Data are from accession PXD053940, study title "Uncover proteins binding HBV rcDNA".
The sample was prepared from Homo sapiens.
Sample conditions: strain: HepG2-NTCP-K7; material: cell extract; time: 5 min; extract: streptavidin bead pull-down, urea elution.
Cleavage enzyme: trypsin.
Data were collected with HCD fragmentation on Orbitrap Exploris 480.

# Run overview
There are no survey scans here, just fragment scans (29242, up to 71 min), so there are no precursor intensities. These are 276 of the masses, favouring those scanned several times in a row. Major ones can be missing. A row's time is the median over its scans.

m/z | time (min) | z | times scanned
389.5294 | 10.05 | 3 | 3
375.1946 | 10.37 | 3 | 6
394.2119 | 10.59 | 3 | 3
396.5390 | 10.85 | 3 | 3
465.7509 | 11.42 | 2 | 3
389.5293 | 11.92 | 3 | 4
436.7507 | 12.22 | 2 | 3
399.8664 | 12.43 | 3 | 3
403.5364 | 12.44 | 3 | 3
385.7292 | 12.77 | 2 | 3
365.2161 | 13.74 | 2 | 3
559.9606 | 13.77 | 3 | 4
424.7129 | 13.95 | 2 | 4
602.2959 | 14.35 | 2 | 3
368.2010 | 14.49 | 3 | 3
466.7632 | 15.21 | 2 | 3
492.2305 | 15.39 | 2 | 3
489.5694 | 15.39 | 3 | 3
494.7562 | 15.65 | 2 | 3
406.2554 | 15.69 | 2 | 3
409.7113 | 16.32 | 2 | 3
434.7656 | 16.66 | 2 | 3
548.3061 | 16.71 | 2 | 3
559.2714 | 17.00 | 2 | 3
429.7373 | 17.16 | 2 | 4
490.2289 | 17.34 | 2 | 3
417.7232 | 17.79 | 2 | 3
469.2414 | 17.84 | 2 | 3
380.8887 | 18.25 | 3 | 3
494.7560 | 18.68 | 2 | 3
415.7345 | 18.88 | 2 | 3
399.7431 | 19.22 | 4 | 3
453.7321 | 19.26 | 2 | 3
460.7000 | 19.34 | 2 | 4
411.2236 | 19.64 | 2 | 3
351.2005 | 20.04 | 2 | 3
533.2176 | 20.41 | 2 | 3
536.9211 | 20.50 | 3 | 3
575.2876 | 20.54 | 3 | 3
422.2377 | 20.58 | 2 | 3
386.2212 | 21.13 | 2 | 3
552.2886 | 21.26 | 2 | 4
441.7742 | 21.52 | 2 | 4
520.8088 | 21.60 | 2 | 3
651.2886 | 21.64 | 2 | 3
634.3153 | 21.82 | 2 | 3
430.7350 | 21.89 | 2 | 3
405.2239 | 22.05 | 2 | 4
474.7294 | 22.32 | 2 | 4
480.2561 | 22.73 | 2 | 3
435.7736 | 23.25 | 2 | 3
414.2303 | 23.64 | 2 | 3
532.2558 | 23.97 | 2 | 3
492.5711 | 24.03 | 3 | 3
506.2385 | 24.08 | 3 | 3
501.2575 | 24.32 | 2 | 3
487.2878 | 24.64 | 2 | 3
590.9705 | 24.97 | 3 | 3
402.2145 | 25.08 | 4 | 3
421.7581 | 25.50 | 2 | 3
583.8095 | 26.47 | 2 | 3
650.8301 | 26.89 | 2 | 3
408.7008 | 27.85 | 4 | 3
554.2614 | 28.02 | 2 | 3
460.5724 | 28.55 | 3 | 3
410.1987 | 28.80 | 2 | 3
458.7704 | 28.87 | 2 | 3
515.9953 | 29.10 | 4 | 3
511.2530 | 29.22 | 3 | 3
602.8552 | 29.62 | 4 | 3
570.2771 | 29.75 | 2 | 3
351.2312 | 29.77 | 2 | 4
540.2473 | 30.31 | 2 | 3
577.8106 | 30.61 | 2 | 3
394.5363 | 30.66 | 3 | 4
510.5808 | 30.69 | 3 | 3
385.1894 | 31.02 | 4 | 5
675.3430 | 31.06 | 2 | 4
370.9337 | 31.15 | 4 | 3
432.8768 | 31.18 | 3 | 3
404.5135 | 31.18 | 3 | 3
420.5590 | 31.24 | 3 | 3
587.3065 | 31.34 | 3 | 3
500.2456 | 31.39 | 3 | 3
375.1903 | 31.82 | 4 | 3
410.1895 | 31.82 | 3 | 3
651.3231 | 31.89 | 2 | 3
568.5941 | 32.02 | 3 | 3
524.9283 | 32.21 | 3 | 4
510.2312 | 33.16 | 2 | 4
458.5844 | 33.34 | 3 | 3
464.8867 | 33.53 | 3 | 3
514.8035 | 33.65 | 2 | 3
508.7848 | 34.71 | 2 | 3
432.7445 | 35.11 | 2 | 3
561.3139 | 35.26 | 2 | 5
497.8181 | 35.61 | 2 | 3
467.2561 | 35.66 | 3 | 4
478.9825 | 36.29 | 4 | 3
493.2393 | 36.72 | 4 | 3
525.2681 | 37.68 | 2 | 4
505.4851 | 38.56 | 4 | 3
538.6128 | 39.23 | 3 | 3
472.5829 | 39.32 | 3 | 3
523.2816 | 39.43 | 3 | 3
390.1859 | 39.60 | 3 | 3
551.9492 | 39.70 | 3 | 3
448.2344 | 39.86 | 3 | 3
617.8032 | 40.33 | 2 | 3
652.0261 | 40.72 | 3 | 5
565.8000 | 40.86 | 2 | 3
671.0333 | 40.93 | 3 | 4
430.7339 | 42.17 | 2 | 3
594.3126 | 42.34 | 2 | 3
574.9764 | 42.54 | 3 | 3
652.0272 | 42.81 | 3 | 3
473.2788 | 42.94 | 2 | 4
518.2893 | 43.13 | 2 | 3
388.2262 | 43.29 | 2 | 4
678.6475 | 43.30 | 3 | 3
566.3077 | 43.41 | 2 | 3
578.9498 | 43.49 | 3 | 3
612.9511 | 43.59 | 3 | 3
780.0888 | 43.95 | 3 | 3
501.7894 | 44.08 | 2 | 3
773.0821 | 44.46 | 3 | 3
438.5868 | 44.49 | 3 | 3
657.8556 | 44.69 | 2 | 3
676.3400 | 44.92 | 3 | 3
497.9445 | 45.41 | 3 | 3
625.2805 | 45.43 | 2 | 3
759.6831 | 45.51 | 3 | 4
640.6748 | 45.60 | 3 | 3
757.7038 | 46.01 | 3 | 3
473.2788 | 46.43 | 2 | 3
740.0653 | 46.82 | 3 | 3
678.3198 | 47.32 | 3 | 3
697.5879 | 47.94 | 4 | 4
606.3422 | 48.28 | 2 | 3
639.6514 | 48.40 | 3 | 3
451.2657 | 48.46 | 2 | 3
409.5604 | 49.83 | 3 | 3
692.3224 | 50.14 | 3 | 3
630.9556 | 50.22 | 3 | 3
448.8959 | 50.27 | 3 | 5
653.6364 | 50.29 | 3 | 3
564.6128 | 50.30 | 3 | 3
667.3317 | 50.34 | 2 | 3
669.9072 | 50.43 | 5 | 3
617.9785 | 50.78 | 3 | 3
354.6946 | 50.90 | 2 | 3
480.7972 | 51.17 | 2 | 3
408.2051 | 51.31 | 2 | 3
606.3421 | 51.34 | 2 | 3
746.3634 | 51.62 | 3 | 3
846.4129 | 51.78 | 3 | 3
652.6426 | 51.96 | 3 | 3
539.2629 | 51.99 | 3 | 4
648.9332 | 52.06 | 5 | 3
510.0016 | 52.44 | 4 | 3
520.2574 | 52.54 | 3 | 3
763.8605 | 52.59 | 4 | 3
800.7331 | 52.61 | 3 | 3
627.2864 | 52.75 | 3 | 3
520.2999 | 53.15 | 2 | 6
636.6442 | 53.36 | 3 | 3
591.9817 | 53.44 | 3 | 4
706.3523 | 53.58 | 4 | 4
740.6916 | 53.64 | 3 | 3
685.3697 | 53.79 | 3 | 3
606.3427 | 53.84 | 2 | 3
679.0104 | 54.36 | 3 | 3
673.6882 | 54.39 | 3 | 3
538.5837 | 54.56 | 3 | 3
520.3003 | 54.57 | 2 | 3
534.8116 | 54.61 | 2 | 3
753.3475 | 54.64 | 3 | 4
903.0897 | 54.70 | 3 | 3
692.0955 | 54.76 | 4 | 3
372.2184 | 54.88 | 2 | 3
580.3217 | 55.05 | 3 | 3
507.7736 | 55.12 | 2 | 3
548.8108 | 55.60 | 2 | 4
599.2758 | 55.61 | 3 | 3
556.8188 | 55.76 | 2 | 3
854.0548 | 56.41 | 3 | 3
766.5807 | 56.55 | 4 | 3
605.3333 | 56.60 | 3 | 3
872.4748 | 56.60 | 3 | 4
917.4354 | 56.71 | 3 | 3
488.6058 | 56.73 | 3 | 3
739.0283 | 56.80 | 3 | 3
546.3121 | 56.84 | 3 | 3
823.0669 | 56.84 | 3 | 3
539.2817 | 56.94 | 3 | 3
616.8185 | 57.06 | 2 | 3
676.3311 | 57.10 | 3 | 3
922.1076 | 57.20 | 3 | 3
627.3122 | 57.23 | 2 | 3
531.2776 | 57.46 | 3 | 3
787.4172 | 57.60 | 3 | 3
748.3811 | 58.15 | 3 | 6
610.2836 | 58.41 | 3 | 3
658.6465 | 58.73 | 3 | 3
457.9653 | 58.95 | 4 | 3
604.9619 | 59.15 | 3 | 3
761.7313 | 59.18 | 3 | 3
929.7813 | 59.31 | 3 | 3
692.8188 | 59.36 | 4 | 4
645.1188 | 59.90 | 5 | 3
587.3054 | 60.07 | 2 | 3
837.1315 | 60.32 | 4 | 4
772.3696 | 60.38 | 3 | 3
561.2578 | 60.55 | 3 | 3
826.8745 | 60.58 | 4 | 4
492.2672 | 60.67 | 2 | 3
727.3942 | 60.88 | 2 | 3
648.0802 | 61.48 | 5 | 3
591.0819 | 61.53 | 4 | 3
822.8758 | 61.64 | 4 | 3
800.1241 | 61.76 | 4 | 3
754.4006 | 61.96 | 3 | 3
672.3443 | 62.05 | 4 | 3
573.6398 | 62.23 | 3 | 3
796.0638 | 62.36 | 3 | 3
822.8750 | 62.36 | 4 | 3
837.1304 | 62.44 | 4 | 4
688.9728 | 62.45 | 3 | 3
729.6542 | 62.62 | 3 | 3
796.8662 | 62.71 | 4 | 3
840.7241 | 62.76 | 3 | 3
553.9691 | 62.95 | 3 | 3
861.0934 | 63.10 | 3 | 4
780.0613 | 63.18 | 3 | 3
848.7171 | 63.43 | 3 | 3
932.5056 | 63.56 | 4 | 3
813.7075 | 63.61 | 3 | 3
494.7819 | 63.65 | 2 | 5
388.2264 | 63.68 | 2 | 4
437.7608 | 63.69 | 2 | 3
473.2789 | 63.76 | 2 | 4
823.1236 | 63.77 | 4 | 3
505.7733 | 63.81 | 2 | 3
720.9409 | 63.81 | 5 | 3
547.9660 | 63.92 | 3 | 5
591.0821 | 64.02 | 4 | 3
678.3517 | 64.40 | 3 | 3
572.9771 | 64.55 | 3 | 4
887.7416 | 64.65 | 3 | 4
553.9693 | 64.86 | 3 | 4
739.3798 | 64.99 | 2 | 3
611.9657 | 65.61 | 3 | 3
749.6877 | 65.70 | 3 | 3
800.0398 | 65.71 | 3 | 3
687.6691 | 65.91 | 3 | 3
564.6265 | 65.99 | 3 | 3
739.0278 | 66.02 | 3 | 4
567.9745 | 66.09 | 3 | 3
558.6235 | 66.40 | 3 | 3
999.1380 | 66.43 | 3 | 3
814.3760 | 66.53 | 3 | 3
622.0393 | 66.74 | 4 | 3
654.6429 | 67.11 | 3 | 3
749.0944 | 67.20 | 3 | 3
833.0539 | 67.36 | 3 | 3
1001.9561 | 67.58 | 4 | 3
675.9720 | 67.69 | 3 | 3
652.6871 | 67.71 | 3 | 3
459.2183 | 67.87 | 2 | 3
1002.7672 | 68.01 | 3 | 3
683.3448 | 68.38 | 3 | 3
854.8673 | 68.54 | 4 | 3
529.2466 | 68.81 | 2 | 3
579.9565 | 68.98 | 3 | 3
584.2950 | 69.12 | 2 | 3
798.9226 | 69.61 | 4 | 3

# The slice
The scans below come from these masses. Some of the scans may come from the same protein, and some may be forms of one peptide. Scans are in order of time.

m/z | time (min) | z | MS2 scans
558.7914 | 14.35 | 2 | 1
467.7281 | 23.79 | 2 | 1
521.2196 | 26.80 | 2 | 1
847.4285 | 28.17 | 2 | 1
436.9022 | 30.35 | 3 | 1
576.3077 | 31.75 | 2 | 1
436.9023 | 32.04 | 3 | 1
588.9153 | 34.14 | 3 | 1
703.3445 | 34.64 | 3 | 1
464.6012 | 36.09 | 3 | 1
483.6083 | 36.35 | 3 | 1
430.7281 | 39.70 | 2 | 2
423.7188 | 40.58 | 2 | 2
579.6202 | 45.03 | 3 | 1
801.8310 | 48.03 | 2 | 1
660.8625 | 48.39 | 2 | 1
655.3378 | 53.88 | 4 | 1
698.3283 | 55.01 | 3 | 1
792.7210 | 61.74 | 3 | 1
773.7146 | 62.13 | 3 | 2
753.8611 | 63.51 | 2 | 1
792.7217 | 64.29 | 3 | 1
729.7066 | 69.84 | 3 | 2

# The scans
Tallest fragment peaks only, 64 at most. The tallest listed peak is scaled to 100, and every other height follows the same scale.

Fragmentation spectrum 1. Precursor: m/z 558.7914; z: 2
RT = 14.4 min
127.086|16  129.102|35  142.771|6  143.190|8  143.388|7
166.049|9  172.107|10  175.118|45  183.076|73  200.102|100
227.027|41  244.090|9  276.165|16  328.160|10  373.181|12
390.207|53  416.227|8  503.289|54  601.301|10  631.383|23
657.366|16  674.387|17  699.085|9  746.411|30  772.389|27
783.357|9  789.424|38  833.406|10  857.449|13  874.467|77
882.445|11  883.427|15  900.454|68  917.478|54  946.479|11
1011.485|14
Peak annotations:
* 175.118 = y1 +R
* 276.165 = y2 +T
* 390.207 = y3 +N
* 503.289 = y4 +L
* 674.387 = y5 +K(+43.01)
* 789.424 = y6 +D
* 917.478 = y7 +Q
* 200.102 = b2 +AQ
* 328.160 = b3 +Q
* 373.181 = y3-NH3
* 657.366 = y5-NH3
* 772.389 = y6-NH3
* 900.454 = y7-NH3
* 183.076 = b2-NH3
* 172.107 = a2
* 244.090 = internal-QD
Possible sequences:
1. AQQDK(+43.01)LNTR [very likely, 90%]

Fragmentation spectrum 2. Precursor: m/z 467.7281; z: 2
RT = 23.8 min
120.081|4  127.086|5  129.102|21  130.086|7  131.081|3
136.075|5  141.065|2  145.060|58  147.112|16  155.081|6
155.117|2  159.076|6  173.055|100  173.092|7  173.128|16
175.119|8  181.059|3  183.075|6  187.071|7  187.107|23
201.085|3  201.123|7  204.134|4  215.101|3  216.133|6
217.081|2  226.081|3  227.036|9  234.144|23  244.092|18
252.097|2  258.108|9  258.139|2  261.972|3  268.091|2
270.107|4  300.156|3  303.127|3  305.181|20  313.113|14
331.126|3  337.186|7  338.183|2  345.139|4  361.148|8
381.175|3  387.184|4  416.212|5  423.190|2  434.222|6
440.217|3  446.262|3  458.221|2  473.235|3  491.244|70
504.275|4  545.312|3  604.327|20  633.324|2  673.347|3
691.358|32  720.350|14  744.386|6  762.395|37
Peak annotations:
* 147.112 = y1 +K
* 234.144 = y2 +S
* 305.181 = y3 +A
* 434.222 = y4 +E
* 491.244 = y5 +G
* 604.327 = y6 +L
* 691.358 = y7 +S
* 762.395 = y8 +A
* 173.055 = b1 +(+43.01)-E
* 244.092 = b2 +A
* 331.126 = b3 +S
* 129.102 = y1-H2O
* 130.086 = y1-NH3
* 216.133 = y2-H2O
* 416.212 = y4-H2O
* 473.235 = y5-H2O
* 673.347 = y7-H2O
* 744.386 = y8-H2O
* 226.081 = b2-H2O
* 313.113 = b3-H2O
* 145.060 = a1
* 303.127 = a3
* 131.081 = internal-AS-CO
* 141.065 = internal-AS-H2O
* 159.076 = internal-AS
* 173.092 = internal-EA-CO
* 173.128 = internal-SL-CO
* 183.075 = internal-EA-H2O
* 187.071 = internal-GE
* 201.085 = internal-EA
* 201.123 = internal-SL
* 258.108 = internal-GEA
* 300.156 = internal-LGE
* 345.139 = internal-GEAS
* 387.184 = internal-SLGE
Possible sequences:
1. (+43.01)-EASLGEASK [very likely, 90%]

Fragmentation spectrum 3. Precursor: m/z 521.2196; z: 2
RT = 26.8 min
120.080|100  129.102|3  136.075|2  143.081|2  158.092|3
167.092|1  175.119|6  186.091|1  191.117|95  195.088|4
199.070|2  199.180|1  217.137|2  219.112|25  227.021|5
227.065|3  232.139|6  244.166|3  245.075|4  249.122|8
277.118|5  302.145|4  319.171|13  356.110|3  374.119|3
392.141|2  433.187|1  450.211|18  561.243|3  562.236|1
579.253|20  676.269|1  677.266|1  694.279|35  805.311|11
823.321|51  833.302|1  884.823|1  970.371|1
Peak annotations:
* 175.119 = y1 +R
* 232.139 = y2 +G
* 319.171 = y3 +S
* 450.211 = y4 +M
* 579.253 = y5 +E
* 694.279 = y6 +D
* 823.321 = y7 +E
* 219.112 = b2 +AF
* 158.092 = y1-NH3
* 302.145 = y3-NH3
* 433.187 = y4-NH3
* 561.243 = y5-H2O
* 676.269 = y6-H2O
* 805.311 = y7-H2O
* 191.117 = a2
* 227.065 = internal-ED-H2O
* 245.075 = internal-ED
* 249.122 = internal-FE-CO
* 277.118 = internal-FE
* 356.110 = internal-EDE-H2O
* 374.119 = internal-EDE
* 392.141 = internal-FED
* 120.080 = F immonium
Possible sequences:
1. AFEDEMSGR [near certain, 99%]

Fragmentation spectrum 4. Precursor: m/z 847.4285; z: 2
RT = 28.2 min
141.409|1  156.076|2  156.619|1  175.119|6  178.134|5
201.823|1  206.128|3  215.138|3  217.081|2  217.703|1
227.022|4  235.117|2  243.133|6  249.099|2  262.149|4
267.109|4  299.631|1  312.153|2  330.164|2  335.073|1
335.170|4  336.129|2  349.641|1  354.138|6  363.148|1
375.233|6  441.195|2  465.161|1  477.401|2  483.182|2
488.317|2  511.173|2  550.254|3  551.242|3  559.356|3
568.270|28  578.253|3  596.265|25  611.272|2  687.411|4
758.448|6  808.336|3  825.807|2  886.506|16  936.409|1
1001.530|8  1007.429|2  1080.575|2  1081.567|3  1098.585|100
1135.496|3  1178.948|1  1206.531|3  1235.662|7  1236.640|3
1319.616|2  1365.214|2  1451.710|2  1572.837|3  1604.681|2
Peak annotations:
* 175.119 = y1 +R
* 262.149 = y2 +S
* 375.233 = y3 +L
* 488.317 = y4 +I
* 559.356 = y5 +A
* 687.411 = y6 +Q
* 758.448 = y7 +A
* 886.506 = y8 +Q
* 1001.530 = y9 +D
* 1098.585 = y10 +P
* 1451.710 = y13 +SEH
* 243.133 = b2 +LE
* 330.164 = b3 +S
* 596.265 = b5 +EH
* 808.336 = b7 +PD
* 936.409 = b8 +Q
* 1007.429 = b9 +A
* 1135.496 = b10 +Q
* 1206.531 = b11 +A
* 1319.616 = b12 +I
* 1080.575 = y10-H2O
* 1081.567 = y10-NH3
* 312.153 = b3-H2O
* 441.195 = b4-H2O
* 578.253 = b5-H2O
* 215.138 = a2
* 568.270 = a5
* 217.081 = internal-ES
* 235.117 = internal-HP
* 249.099 = internal-EH-H2O
* 267.109 = internal-EH
* 336.129 = internal-SEH-H2O
* 354.138 = internal-SEH
* 483.182 = internal-ESEH
* 611.272 = internal-PDQAQA
Possible sequences:
1. LESEHPDQAQAILSR [near certain, 99%]

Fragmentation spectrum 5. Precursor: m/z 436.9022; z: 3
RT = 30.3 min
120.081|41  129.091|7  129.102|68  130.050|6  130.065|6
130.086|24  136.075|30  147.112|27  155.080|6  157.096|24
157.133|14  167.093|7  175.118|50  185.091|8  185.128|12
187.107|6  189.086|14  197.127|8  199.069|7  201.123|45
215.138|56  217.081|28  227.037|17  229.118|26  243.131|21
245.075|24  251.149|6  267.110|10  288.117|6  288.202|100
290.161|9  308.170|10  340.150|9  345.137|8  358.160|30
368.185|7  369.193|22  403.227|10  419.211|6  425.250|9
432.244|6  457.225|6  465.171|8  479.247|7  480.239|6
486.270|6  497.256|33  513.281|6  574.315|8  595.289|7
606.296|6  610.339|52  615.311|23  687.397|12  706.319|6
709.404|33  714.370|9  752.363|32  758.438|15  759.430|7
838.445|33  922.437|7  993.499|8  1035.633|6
Peak annotations:
* 175.118 = y1 +R
* 369.193 = y2 +H(+57.02)
* 497.256 = y3 +Q
* 610.339 = y4 +I
* 709.404 = y5 +V
* 838.445 = y6 +E
* 243.131 = b2 +LE
* 358.160 = b3 +D
* 479.247 = y3-H2O
* 480.239 = y3-NH3
* 340.150 = b3-H2O
* 215.138 = a2
* 457.225 = internal-DLEV
Possible sequences:
1. LEDLEVIQH(+57.02)R [very likely, 90%]

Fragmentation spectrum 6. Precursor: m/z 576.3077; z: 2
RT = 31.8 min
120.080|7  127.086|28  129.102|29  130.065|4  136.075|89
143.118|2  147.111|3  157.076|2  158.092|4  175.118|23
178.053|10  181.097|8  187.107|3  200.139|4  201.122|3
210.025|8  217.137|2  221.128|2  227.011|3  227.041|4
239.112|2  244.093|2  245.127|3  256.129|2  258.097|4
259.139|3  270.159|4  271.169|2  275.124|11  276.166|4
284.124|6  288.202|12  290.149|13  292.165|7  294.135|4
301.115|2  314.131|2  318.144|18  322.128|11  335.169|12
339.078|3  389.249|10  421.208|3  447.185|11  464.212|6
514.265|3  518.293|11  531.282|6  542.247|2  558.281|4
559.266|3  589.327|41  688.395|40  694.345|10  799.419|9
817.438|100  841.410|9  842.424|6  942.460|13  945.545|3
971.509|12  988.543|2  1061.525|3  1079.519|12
Peak annotations:
* 175.118 = y1 +R
* 276.166 = y2 +T
* 389.249 = y3 +L
* 518.293 = y4 +E
* 589.327 = y5 +A
* 688.395 = y6 +V
* 817.438 = y7 +E
* 988.543 = y8 +K(+43.01)
* 335.169 = b2 +YK(+43.01)
* 464.212 = b3 +E
* 158.092 = y1-NH3
* 259.139 = y2-NH3
* 971.509 = y8-NH3
* 318.144 = b2-NH3
* 447.185 = b3-NH3
* 136.075 = Y immonium
Possible sequences:
1. YK(+43.01)EVAELTR [very likely, 85%]

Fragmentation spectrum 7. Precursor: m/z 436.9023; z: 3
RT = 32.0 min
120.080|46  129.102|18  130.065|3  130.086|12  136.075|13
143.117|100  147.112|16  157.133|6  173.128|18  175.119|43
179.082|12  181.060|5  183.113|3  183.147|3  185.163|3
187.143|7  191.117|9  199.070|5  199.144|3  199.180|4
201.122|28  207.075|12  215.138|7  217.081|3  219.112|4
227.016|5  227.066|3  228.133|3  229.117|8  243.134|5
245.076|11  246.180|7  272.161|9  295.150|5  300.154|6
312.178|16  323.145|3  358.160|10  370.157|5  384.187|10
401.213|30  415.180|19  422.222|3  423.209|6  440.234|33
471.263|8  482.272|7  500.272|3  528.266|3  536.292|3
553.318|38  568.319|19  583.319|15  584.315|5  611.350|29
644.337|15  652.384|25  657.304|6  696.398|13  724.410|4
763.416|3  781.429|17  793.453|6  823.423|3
Peak annotations:
* 175.119 = y1 +R
* 312.178 = y2 +H
* 440.234 = y3 +Q
* 553.318 = y4 +I
* 652.384 = y5 +V
* 781.429 = y6 +E
* 300.154 = b2 +(+57.02)-LE
* 415.180 = b3 +D
* 528.266 = b4 +L
* 657.304 = b5 +E
* 295.150 = y2-NH3
* 422.222 = y3-H2O
* 423.209 = y3-NH3
* 536.292 = y4-NH3
* 763.416 = y6-H2O
* 143.117 = a1
* 272.161 = a2
* 500.272 = a4
* 201.122 = internal-DL-CO
* 215.138 = internal-LE-CO
* 217.081 = internal-ED-CO
* 227.066 = internal-ED-H2O
* 229.117 = internal-DL
* 243.134 = internal-LE
* 245.076 = internal-ED
* 358.160 = internal-EDL
Possible sequences:
1. (+57.02)-LEDLEVIQHR [likely, 70%]

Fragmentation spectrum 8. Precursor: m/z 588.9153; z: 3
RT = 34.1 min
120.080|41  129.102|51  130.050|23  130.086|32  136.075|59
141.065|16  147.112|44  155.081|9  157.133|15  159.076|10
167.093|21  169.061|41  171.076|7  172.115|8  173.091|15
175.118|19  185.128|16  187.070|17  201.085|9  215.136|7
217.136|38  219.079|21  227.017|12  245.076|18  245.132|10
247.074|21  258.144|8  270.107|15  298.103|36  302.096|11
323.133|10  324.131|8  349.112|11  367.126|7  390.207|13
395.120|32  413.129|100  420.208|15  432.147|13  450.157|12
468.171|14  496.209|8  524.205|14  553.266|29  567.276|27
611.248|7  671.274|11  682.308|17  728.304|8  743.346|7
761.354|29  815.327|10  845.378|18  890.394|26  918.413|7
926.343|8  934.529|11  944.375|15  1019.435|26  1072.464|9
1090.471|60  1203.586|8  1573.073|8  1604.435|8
Peak annotations:
* 147.112 = y1 +K
* 420.208 = y4 +GSE
* 567.276 = y5 +F
* 761.354 = y6 +H(+57.02)
* 890.394 = y7 +E
* 1019.435 = y8 +E
* 1090.471 = y9 +A
* 187.070 = b2 +EG
* 129.102 = y1-H2O
* 130.086 = y1-NH3
* 258.144 = y2-H2O
* 173.091 = y3-H2O++
* 743.346 = y6-H2O
* 1072.464 = y9-H2O
* 169.061 = b2-H2O
* 298.103 = b3-H2O
* 413.129 = b4-H2O
* 159.076 = a2
* 157.133 = internal-IA-CO
* 185.128 = internal-IA
* 201.085 = internal-AE
* 217.136 = internal-MI-CO
* 219.079 = internal-DM-CO
* 245.076 = internal-ED
* 245.132 = internal-MI
* 247.074 = internal-DM
* 302.096 = internal-GED
* 324.131 = internal-EH(+57.02)
* 524.205 = internal-AEEH(+57.02)
* 120.080 = F immonium
Possible sequences:
1. EGEDMIAEEH(+57.02)FGSEK [likely, 75%]

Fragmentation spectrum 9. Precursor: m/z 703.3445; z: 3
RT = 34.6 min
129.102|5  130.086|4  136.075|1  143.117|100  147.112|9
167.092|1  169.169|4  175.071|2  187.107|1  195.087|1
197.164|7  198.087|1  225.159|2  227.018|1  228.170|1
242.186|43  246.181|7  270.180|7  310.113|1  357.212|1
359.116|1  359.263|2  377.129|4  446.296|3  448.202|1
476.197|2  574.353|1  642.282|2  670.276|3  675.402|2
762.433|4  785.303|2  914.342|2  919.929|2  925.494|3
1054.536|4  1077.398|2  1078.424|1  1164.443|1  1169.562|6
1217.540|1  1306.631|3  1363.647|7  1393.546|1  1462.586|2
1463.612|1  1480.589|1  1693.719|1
Peak annotations:
* 147.112 = y1 +K
* 246.181 = y2 +V
* 359.263 = y3 +L
* 446.296 = y4 +S
* 574.353 = y5 +Q
* 675.402 = y6 +T
* 762.433 = y7 +S
* 925.494 = y8 +Y
* 1054.536 = y9 +E
* 1169.562 = y10 +D
* 1306.631 = y11 +H
* 1363.647 = y12 +G
* 919.929 = y17++
* 270.180 = b2 +(+57.02)-IV
* 357.212 = b3 +S
* 129.102 = y1-H2O
* 130.086 = y1-NH3
* 228.170 = y2-H2O
* 143.117 = a1
* 242.186 = a2
* 167.092 = internal-GH-CO
* 175.071 = internal-SS
* 187.107 = internal-VS
* 195.087 = internal-GH
* 310.113 = internal-GHD
* 377.129 = internal-SSSD
* 136.075 = Y immonium
Possible sequences:
1. (+57.02)-IVSSSDVGHDEYSTQSLVK [likely, 75%]

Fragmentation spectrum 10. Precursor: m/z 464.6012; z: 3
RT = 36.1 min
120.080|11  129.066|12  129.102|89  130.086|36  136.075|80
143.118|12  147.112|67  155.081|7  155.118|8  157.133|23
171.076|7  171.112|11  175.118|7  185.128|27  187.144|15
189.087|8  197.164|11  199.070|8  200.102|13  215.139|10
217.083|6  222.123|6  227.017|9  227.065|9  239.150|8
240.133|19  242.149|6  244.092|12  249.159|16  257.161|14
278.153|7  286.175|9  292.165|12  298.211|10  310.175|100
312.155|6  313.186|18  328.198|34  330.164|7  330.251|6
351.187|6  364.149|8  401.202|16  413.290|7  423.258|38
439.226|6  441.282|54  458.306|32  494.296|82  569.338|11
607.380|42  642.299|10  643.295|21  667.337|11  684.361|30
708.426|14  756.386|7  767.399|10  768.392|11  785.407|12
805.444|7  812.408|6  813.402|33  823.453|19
Peak annotations:
* 147.112 = y1 +K
* 310.175 = y2 +Y
* 423.258 = y3 +L
* 494.296 = y4 +A
* 607.380 = y5 +L
* 708.426 = y6 +T
* 823.453 = y7 +D
* 257.161 = b2 +KQ
* 328.198 = b3 +A
* 441.282 = b4 +L
* 569.338 = b5 +Q
* 684.361 = b6 +D
* 785.407 = b7 +T
* 129.102 = y1-H2O
* 130.086 = y1-NH3
* 292.165 = y2-H2O
* 805.444 = y7-H2O
* 239.150 = b2-H2O
* 240.133 = b2-NH3
* 120.080 = b2-H2O++
* 667.337 = b6-NH3
* 767.399 = b7-H2O
* 768.392 = b7-NH3
* 157.133 = internal-AL-CO
* 185.128 = internal-AL
* 187.144 = internal-TL-CO
* 189.087 = internal-DT-CO
* 199.070 = internal-DT-H2O
* 200.102 = internal-QA
* 215.139 = internal-TL
* 217.083 = internal-DT
* 242.149 = internal-LQ
* 244.092 = internal-QD
* 286.175 = internal-TLA
* 298.211 = internal-LAL
* 312.155 = internal-DTL-H2O
* 313.186 = internal-QAL
* 330.164 = internal-DTL
* 401.202 = internal-DTLA
* 136.075 = Y immonium
Possible sequences:
1. KQALQDTLALYK [near certain, 99%]

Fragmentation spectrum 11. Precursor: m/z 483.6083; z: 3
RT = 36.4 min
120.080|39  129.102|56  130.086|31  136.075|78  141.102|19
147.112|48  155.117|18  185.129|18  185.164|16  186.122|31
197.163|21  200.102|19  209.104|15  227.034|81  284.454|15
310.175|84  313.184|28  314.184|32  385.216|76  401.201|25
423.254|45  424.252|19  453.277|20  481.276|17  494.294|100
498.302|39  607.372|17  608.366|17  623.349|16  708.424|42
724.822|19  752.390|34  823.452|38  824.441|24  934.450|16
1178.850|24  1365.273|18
Against scan 10, the neutral mass is about 57.02 Da heavier. Recurring here: that scan's y1, y2, y3, y4, y5, y6 and y7. Shifted by that mass: that scan's b2 to 314.184, b3 to 385.216, b4 to 498.302.
Peak annotations:
* 147.112 = y1 +K
* 310.175 = y2 +Y
* 423.254 = y3 +L
* 494.294 = y4 +A
* 607.372 = y5 +L
* 708.424 = y6 +T
* 823.452 = y7 +D
* 186.122 = b1 +(+57.02)-K
* 314.184 = b2 +Q
* 385.216 = b3 +A
* 498.302 = b4 +L
* 129.102 = y1-H2O
* 130.086 = y1-NH3
* 623.349 = y11-H2O++
* 481.276 = b4-NH3
* 185.129 = internal-AL
* 200.102 = internal-QA
* 313.184 = internal-QAL
* 401.201 = internal-DTLA
* 136.075 = Y immonium
Possible sequences:
1. (+57.02)-KQALQDTLALYK [very likely, 90%]

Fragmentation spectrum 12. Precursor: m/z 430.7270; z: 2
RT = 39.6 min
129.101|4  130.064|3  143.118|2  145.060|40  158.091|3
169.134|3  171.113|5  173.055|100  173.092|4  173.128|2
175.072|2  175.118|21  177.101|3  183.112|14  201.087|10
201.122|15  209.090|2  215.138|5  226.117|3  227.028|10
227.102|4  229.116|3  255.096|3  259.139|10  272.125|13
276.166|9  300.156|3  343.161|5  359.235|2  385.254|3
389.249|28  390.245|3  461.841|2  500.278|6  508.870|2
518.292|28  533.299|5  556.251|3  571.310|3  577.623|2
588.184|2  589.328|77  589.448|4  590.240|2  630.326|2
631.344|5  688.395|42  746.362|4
Relative to scan 6, the neutral mass is about 291.16 Da lighter. Recurring here: that scan's y1, y2, y3, y4, y5 and y6. Moved by the same mass: scan 6's b3 to 173.055 (b1 here).
Peak annotations:
* 175.118 = y1 +R
* 276.166 = y2 +T
* 389.249 = y3 +L
* 518.292 = y4 +E
* 589.328 = y5 +A
* 688.395 = y6 +V
* 173.055 = b1 +(+43.01)-E
* 272.125 = b2 +V
* 343.161 = b3 +A
* 158.091 = y1-NH3
* 259.139 = y2-NH3
* 500.278 = y4-H2O
* 145.060 = a1
* 143.118 = internal-VA-CO
* 171.113 = internal-VA
* 173.092 = internal-AE-CO
* 201.087 = internal-AE
* 215.138 = internal-LT
* 300.156 = internal-VAE
Possible sequences:
1. (+43.01)-EVAELTR [very likely, 90%]

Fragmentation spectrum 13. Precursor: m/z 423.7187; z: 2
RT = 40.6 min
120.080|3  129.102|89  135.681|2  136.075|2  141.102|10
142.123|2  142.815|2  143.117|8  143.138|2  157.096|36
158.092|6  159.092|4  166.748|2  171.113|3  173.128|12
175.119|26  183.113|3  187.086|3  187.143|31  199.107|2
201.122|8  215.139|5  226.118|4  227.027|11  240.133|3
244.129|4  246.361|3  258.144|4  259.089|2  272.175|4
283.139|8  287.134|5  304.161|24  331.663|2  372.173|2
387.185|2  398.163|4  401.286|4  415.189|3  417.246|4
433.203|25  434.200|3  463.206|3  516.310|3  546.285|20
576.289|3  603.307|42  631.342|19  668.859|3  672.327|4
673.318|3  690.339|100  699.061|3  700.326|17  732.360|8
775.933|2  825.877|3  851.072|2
Peak annotations:
* 175.119 = y1 +R
* 304.161 = y2 +E
* 433.203 = y3 +E
* 546.285 = y4 +I
* 603.307 = y5 +G
* 690.339 = y6 +S
* 157.096 = b1 +(+43.01)-L
* 244.129 = b2 +S
* 158.092 = y1-NH3
* 287.134 = y2-NH3
* 415.189 = y3-H2O
* 673.318 = y6-NH3
* 226.118 = b2-H2O
* 283.139 = b3-H2O
* 129.102 = a1
* 143.117 = internal-GI-CO
* 171.113 = internal-GI
* 240.133 = internal-SGI-H2O
* 258.144 = internal-SGI
* 259.089 = internal-EE
* 372.173 = internal-IEE
* 387.185 = internal-SGIE
Possible sequences:
1. (+43.01)-LSGIEER [very likely, 90%]

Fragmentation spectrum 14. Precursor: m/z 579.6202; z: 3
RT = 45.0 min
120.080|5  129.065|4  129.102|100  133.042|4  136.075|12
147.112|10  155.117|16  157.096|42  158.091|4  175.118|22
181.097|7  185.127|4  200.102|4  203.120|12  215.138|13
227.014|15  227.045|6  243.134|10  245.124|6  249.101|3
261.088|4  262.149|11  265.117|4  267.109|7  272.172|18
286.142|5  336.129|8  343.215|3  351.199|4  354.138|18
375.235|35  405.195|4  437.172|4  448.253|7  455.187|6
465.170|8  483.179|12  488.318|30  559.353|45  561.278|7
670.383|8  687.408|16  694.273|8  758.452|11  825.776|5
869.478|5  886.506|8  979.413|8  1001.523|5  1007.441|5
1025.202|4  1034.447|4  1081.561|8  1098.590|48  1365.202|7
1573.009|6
Relative to scan 4, this peptide measures about 43.00 Da heavier. The peaks in common include scan 4's y3, y4, y5, y6, y7, y8, y9 and y10. Moved by the same mass: that scan's b8 to 979.413.
Peak annotations:
* 175.118 = y1 +R
* 262.149 = y2 +S
* 375.235 = y3 +L
* 488.318 = y4 +I
* 559.353 = y5 +A
* 687.408 = y6 +Q
* 758.452 = y7 +A
* 886.506 = y8 +Q
* 1001.523 = y9 +D
* 1098.590 = y10 +P
* 157.096 = b1 +(+43.01)-L
* 286.142 = b2 +E
* 979.413 = b8
* 158.091 = y1-NH3
* 245.124 = y2-NH3
* 670.383 = y6-NH3
* 869.478 = y8-NH3
* 1081.561 = y10-NH3
* 129.102 = a1
* 185.127 = internal-AI
* 200.102 = internal-QA
* 267.109 = internal-EH
* 336.129 = internal-SEH-H2O
* 354.138 = internal-SEH
* 483.179 = internal-ESEH
Possible sequences:
1. (+43.01)-LESEHPDQAQAILSR [very likely, 90%]

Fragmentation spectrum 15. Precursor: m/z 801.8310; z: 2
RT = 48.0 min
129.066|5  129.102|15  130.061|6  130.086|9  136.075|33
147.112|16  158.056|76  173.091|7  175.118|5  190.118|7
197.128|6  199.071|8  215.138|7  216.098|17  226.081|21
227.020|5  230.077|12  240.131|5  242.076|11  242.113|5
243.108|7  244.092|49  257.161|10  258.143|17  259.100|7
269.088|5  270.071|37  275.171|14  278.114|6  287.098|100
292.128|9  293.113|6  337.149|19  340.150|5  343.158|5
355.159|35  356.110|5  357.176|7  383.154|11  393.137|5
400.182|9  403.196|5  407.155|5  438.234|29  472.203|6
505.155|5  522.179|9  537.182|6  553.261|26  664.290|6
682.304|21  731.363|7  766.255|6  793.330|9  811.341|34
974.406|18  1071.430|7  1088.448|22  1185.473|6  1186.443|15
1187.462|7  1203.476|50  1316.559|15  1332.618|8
Peak annotations:
* 147.112 = y1 +K
* 275.171 = y2 +Q
* 438.234 = y3 +Y
* 553.261 = y4 +D
* 682.304 = y5 +E
* 811.341 = y6 +E
* 974.406 = y7 +Y
* 1088.448 = y8 +N
* 1203.476 = y9 +D
* 1316.559 = y10 +I
* 158.056 = b1 +(+43.01)-N
* 287.098 = b2 +E
* 400.182 = b3 +I
* 129.102 = y1-H2O
* 130.086 = y1-NH3
* 257.161 = y2-H2O
* 258.143 = y2-NH3
* 664.290 = y5-H2O
* 1071.430 = y8-NH3
* 1185.473 = y9-H2O
* 1186.443 = y9-NH3
* 269.088 = b2-H2O
* 270.071 = b2-NH3
* 383.154 = b3-NH3
* 130.061 = a1
* 259.100 = a2
* 230.077 = internal-DN
* 278.114 = internal-NY
* 292.128 = internal-YQ
* 293.113 = internal-YE
* 343.158 = internal-IDN
* 393.137 = internal-DNY
* 407.155 = internal-NYE
* 472.203 = internal-EIDN
* 522.179 = internal-DNYE
* 537.182 = internal-YEED
* 136.075 = Y immonium
Possible sequences:
1. (+43.01)-NEIDNYEEDYQK [very likely, 85%]

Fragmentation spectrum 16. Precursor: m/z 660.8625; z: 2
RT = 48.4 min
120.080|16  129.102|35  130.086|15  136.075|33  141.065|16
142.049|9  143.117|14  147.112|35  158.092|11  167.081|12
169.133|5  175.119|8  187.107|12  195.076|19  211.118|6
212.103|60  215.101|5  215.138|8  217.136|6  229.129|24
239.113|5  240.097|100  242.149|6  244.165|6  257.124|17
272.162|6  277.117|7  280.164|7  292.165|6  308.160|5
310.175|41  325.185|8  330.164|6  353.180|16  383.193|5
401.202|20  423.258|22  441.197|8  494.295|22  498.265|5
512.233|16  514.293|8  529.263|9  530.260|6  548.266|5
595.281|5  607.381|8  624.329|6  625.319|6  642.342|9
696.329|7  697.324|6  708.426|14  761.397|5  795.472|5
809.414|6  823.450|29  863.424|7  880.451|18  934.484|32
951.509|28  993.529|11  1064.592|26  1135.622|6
Relative to scan 10, this peptide measures about 71.07 Da lighter. The peaks in common include scan 10's y1, y2, y3, y4, y5, y6 and y7. Moved by the same mass: scan 10's b3 to 257.124 (b2 here), b5 to 498.265 (b4 here).
Peak annotations:
* 147.112 = y1 +K
* 310.175 = y2 +Y
* 423.258 = y3 +L
* 494.295 = y4 +A
* 607.381 = y5 +L
* 708.426 = y6 +T
* 823.450 = y7 +D
* 951.509 = y8 +Q
* 1064.592 = y9 +L
* 1135.622 = y10 +A
* 257.124 = b2 +(+57.02)-QA
* 498.265 = b4 +LQ
* 129.102 = y1-H2O
* 130.086 = y1-NH3
* 292.165 = y2-H2O
* 934.484 = y8-NH3
* 239.113 = b2-H2O
* 240.097 = b2-NH3
* 353.180 = b3-NH3
* 595.281 = b5-H2O
* 696.329 = b6-H2O
* 809.414 = b7-H2O
* 880.451 = b8-H2O
* 993.529 = b9-H2O
* 158.092 = a1
* 229.129 = a2
* 215.138 = internal-TL
* 242.149 = internal-LQ
* 330.164 = internal-DTL
* 401.202 = internal-DTLA
* 136.075 = Y immonium
Possible sequences:
1. (+57.02)-QALQDTLALYK [toss-up, 60%]

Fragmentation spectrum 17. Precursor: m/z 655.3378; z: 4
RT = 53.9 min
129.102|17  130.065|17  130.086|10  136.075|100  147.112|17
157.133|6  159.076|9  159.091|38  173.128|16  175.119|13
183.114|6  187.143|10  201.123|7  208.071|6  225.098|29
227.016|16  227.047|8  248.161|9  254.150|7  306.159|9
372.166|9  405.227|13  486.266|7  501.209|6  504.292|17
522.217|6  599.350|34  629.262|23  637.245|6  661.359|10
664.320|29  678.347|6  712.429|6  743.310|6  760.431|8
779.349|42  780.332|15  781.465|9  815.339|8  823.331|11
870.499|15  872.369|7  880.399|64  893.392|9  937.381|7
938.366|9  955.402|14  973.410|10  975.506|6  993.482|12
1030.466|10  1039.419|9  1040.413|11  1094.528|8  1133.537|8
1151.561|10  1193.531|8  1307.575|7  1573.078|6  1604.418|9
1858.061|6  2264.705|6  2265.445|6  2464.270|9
Peak annotations:
* 147.112 = y1 +K
* 248.161 = y2 +T
* 780.332 = y6
* 893.392 = y7 +L
* 1030.466 = y8 +H
* 1193.531 = y9 +Y
* 1307.575 = y10 +N
* 486.266 = b4
* 599.350 = b5 +L
* 712.429 = b6 +L
* 870.499 = b8 +SA
* 129.102 = y1-H2O
* 130.086 = y1-NH3
* 1151.561 = y20-NH3++
* 781.465 = b7-H2O
* 136.075 = Y immonium
Possible sequences:
1. K(+43.01)KDALLSALSIQNYHLEC(+57.02)NETK [likely, 70%]
2. KK(+43.01)DALLSALSIQNYHLEC(+57.02)NETK [long shot, 15%]
Localization is not certain.

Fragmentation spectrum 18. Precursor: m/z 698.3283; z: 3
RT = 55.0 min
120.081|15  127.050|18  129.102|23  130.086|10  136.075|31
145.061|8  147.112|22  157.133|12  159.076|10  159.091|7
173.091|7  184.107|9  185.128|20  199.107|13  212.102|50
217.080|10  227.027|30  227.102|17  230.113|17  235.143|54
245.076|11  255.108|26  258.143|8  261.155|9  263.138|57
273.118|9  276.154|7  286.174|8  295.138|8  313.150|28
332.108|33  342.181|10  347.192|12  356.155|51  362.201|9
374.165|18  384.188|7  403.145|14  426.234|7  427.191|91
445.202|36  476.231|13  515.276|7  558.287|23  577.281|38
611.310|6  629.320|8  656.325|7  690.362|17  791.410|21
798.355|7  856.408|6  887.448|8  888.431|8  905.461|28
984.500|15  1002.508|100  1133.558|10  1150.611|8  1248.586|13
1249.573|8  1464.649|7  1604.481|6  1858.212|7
Peak annotations:
* 147.112 = y1 +K
* 276.154 = y2 +E
* 347.192 = y3 +A
* 476.231 = y4 +E
* 577.281 = y5 +T
* 690.362 = y6 +L
* 791.410 = y7 +T
* 905.461 = y8 +N
* 1002.508 = y9 +P
* 1133.558 = y10 +M
* 1248.586 = y11 +D
* 1464.649 = y13 +SE
* 145.061 = b1 +(+43.01)-T
* 273.118 = b2 +Q
* 374.165 = b3 +T
* 445.202 = b4 +A
* 558.287 = b5 +I
* 629.320 = b6 +A
* 129.102 = y1-H2O
* 130.086 = y1-NH3
* 258.143 = y2-H2O
* 887.448 = y8-H2O
* 888.431 = y8-NH3
* 984.500 = y9-H2O
* 255.108 = b2-H2O
* 356.155 = b3-H2O
* 427.191 = b4-H2O
* 611.310 = b6-H2O
* 157.133 = internal-AI-CO
* 159.076 = internal-AS
* 173.091 = internal-TA
* 184.107 = internal-PN-CO
* 185.128 = internal-AI
* 212.102 = internal-PN
* 217.080 = internal-SE
* 230.113 = internal-QT
* 245.076 = internal-ED
* 286.174 = internal-TAI
* 295.138 = internal-PNT-H2O
* 313.150 = internal-PNT
* 332.108 = internal-SED
* 403.145 = internal-ASED
* 426.234 = internal-PNTL
* 656.325 = internal-PNTLTE
Possible sequences:
1. (+43.01)-TQTAIASEDMPNTLTEAEK [very likely, 90%]

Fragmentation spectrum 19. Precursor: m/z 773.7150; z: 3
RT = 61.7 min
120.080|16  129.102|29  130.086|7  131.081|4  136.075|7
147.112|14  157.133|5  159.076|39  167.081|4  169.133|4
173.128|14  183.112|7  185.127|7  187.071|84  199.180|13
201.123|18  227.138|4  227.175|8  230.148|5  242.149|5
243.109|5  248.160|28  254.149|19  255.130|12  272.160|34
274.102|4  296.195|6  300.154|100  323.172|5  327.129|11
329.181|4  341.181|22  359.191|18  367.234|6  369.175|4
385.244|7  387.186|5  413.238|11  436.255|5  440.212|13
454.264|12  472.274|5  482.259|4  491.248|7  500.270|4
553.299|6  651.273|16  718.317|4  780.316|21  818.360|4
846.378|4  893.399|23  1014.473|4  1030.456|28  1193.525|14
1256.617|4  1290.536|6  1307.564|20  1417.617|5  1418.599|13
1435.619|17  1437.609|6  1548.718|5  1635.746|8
Peak annotations:
* 147.112 = y1 +K
* 248.160 = y2 +T
* 491.248 = y4 +NE
* 651.273 = y5 +C(+57.02)
* 780.316 = y6 +E
* 893.399 = y7 +L
* 1030.456 = y8 +H
* 1193.525 = y9 +Y
* 1307.564 = y10 +N
* 1435.619 = y11 +Q
* 718.317 = y11++
* 1548.718 = y12 +I
* 1635.746 = y13 +S
* 187.071 = b2 +DA
* 300.154 = b3 +L
* 413.238 = b4 +L
* 500.270 = b5 +S
* 129.102 = y1-H2O
* 130.086 = y1-NH3
* 230.148 = y2-H2O
* 359.191 = y3-H2O
* 1290.536 = y10-NH3
* 1417.617 = y11-H2O
* 1418.599 = y11-NH3
* 482.259 = b5-H2O
* 553.299 = b6-H2O
* 159.076 = a2
* 272.160 = a3
* 385.244 = a4
* 472.274 = a5
* 157.133 = internal-AL-CO
* 173.128 = internal-LS-CO
* 183.112 = internal-LS-H2O
* 185.127 = internal-AL
* 199.180 = internal-LL-CO
* 201.123 = internal-LS
* 227.175 = internal-LL
* 242.149 = internal-IQ
* 243.109 = internal-QN
* 329.181 = internal-SIQ
* 136.075 = Y immonium
Possible sequences:
1. DALLSALSIQNYHLEC(+57.02)NETK [near certain, 99%]

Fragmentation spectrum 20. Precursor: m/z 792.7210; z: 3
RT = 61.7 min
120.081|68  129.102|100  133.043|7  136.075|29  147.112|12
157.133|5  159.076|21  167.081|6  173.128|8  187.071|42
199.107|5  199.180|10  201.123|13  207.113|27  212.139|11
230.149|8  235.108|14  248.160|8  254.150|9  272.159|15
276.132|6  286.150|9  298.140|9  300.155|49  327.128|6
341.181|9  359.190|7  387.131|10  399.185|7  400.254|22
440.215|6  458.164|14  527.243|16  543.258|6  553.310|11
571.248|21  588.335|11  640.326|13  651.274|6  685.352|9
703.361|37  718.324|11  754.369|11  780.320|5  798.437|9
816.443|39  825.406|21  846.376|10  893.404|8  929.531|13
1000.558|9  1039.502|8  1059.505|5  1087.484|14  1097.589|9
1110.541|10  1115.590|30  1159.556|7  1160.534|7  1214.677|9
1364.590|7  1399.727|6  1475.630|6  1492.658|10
Compared with scan 19, this peptide measures about 57.02 Da heavier. The peaks in common include scan 19's b2, b3, y1, y2, y5, y6 and y7. Moved by the same mass: scan 19's y8 to 1087.484, y10 to 1364.590, y11 to 1492.658.
Peak annotations:
* 147.112 = y1 +K
* 248.160 = y2 +T
* 651.274 = y5 +C(+57.02)NE
* 780.320 = y6 +E
* 893.404 = y7 +L
* 1087.484 = y8 +H(+57.02)
* 1364.590 = y10 +NY
* 1492.658 = y11 +Q
* 187.071 = b2 +DA
* 300.155 = b3 +L
* 129.102 = y1-H2O
* 230.149 = y2-H2O
* 359.190 = y3-H2O
* 1475.630 = y11-NH3
* 159.076 = a2
* 272.159 = a3
* 133.043 = C(cam) immonium
* 136.075 = Y immonium
Possible sequences:
1. DALLSALSIQNYH(+57.02)LEC(+57.02)NETK [very likely, 90%]

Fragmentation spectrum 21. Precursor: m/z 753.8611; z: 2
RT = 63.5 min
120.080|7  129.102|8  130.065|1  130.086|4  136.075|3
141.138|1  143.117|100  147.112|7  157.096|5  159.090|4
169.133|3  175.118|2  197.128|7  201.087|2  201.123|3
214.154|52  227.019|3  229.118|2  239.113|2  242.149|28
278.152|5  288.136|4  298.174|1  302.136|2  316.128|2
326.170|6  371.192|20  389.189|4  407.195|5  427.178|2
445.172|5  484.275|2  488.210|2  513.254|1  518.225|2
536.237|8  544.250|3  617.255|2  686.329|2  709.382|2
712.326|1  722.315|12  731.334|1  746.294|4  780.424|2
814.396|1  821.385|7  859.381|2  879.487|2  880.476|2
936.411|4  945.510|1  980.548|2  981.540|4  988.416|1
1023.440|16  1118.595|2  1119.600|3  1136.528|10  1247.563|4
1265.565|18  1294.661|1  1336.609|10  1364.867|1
Peak annotations:
* 147.112 = y1 +K
* 278.152 = y2 +M
* 407.195 = y3 +E
* 536.237 = y4 +E
* 722.315 = y5 +W
* 821.385 = y6 +V
* 936.411 = y7 +D
* 1023.440 = y8 +S
* 1136.528 = y9 +I
* 1265.565 = y10 +E
* 1336.609 = y11 +A
* 242.149 = b2 +(+57.02)-LA
* 371.192 = b3 +E
* 484.275 = b4 +I
* 686.329 = b6 +SD
* 129.102 = y1-H2O
* 130.086 = y1-NH3
* 518.225 = y4-H2O
* 1247.563 = y10-H2O
* 143.117 = a1
* 214.154 = a2
* 201.087 = internal-AE
* 201.123 = internal-IS
* 288.136 = internal-WE-CO
* 302.136 = internal-SDV
* 316.128 = internal-WE
* 445.172 = internal-WEE
* 488.210 = internal-SDVW
* 159.090 = W immonium
Possible sequences:
1. (+57.02)-LAEISDVWEEMK [very likely, 85%]

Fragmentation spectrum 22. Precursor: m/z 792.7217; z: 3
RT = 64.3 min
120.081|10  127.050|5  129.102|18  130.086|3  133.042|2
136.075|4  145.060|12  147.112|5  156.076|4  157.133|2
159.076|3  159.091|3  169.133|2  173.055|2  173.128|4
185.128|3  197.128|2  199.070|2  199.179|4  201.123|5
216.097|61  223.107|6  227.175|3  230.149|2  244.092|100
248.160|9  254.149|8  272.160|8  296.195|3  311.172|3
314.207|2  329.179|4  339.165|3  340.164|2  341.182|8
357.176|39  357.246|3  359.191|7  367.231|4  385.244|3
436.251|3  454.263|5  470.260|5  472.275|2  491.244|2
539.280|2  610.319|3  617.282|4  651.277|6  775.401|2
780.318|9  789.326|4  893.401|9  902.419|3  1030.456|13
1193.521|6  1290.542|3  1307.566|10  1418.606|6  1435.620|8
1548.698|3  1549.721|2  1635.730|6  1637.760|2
Same precursor as scan 20, but 3 min later. A modification may sit on another residue here, which would move the fragments between the two sites. Shared peaks include that scan's y1, y2, y5, y6 and y7.
Peak annotations:
* 147.112 = y1 +K
* 248.160 = y2 +T
* 491.244 = y4 +NE
* 651.277 = y5 +C(+57.02)
* 780.318 = y6 +E
* 893.401 = y7 +L
* 1030.456 = y8 +H
* 1193.521 = y9 +Y
* 1307.566 = y10 +N
* 1435.620 = y11 +Q
* 1548.698 = y12 +I
* 1635.730 = y13 +S
* 173.055 = b1 +(+57.02)-D
* 244.092 = b2 +A
* 357.176 = b3 +L
* 470.260 = b4 +L
* 129.102 = y1-H2O
* 130.086 = y1-NH3
* 230.149 = y2-H2O
* 359.191 = y3-H2O
* 1290.542 = y10-NH3
* 1418.606 = y11-NH3
* 339.165 = b3-H2O
* 539.280 = b5-H2O
* 610.319 = b6-H2O
* 145.060 = a1
* 216.097 = a2
* 329.179 = a3
* 157.133 = internal-AL-CO
* 159.076 = internal-SA
* 173.128 = internal-LS-CO
* 185.128 = internal-AL
* 199.179 = internal-LL-CO
* 201.123 = internal-LS
* 227.175 = internal-LL
* 254.149 = internal-LSA-H2O
* 272.160 = internal-LSA
* 296.195 = internal-LLS-H2O
* 314.207 = internal-LLS
* 385.244 = internal-ALLS
* 133.042 = C(cam) immonium
* 136.075 = Y immonium
Possible sequences:
1. (+57.02)-DALLSALSIQNYHLEC(+57.02)NETK [very likely, 90%]

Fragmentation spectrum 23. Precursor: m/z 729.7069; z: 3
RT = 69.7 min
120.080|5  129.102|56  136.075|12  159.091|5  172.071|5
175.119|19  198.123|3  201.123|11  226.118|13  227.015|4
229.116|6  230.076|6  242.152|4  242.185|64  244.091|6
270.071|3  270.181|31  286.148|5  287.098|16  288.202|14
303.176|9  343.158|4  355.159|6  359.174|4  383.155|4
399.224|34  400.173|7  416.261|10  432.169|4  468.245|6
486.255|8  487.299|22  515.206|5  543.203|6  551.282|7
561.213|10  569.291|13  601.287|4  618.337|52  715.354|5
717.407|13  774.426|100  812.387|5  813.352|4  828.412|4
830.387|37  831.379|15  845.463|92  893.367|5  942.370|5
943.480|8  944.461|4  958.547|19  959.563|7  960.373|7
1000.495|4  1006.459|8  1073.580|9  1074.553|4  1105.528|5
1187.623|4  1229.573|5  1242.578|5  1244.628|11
Peak annotations:
* 175.119 = y1 +R
* 303.176 = y2 +Q
* 416.261 = y3 +L
* 487.299 = y4 +A
* 618.337 = y5 +M
* 717.407 = y6 +V
* 774.426 = y7 +G
* 845.463 = y8 +A
* 958.547 = y9 +L
* 1073.580 = y10 +D
* 1187.623 = y11 +N
* 1244.628 = y12 +G
* 270.181 = b2 +(+57.02)-VI
* 399.224 = b3 +E
* 486.255 = b4 +S
* 715.354 = b6 +TQ
* 830.387 = b7 +D
* 943.480 = b8 +L
* 1000.495 = b9 +G
* 1229.573 = b11 +ND
* 286.148 = y2-NH3
* 468.245 = b4-H2O
* 569.291 = b5-H2O
* 813.352 = b7-NH3
* 129.102 = a1
* 242.185 = a2
* 172.071 = internal-GN
* 201.123 = internal-DL-CO
* 229.116 = internal-DL
* 230.076 = internal-ND
* 242.152 = internal-LQ
* 244.091 = internal-QD
* 287.098 = internal-GND
* 343.158 = internal-NDL
* 359.174 = internal-AGVM
* 432.169 = internal-STQD
Possible sequences:
1. (+57.02)-VIESTQDLGNDLAGVMALQR [likely, 70%]

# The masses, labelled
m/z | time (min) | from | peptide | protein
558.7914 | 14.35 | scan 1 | AQQDK(+43.01)LNTR | SPTBN1
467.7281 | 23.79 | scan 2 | (+43.01)-EASLGEASK | SPTBN1
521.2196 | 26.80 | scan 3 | AFEDEMSGR | SPTBN1
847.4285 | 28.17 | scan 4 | LESEHPDQAQAILSR | SPTBN1
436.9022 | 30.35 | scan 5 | LEDLEVIQH(+57.02)R | SPTBN1
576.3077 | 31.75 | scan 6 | YK(+43.01)EVAELTR | SPTBN1
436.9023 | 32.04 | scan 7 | (+57.02)-LEDLEVIQHR (uncertain) | SPTBN1, if the peptide is right
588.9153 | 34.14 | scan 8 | EGEDMIAEEH(+57.02)FGSEK (uncertain) | SPTBN1, if the peptide is right
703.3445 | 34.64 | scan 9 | (+57.02)-IVSSSDVGHDEYSTQSLVK (uncertain) | SPTBN1, if the peptide is right
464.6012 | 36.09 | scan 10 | KQALQDTLALYK | SPTBN1
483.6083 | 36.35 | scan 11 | (+57.02)-KQALQDTLALYK | SPTBN1
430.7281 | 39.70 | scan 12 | (+43.01)-EVAELTR | SPTBN1
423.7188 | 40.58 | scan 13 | (+43.01)-LSGIEER | SPTBN1
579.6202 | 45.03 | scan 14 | (+43.01)-LESEHPDQAQAILSR | SPTBN1
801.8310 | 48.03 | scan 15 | (+43.01)-NEIDNYEEDYQK | SPTBN1
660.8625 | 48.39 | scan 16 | (+57.02)-QALQDTLALYK (uncertain) | SPTBN1, if the peptide is right
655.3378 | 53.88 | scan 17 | K(+43.01)KDALLSALSIQNYHLEC(+57.02)NETK (site uncertain) | SPTBN1
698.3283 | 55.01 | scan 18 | (+43.01)-TQTAIASEDMPNTLTEAEK | SPTBN1
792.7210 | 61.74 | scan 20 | DALLSALSIQNYH(+57.02)LEC(+57.02)NETK | SPTBN1
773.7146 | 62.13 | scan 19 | DALLSALSIQNYHLEC(+57.02)NETK | SPTBN1
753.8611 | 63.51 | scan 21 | (+57.02)-LAEISDVWEEMK | SPTBN1
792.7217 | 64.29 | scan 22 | (+57.02)-DALLSALSIQNYHLEC(+57.02)NETK | SPTBN1
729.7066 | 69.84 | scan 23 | (+57.02)-VIESTQDLGNDLAGVMALQR (uncertain) | SPTBN1, if the peptide is right

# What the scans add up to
- Scans 1, 2, 3, 4, 5, 6, 10, 11, 12, 13, 14, 15, 17, 18, 19, 20, 21 and 22: 14 peptides of Spectrin beta chain, non-erythrocytic 1 (SPTBN1, Q01082). These scans cover residues 682-690, 824-839, 842-853, 881-890, 928-936, 947-968, 1022-1048, 1055-1063, 1081-1099 and 1109-1120 of its 2364 residues. Scans 7, 8, 9, 16 and 23 may belong here too.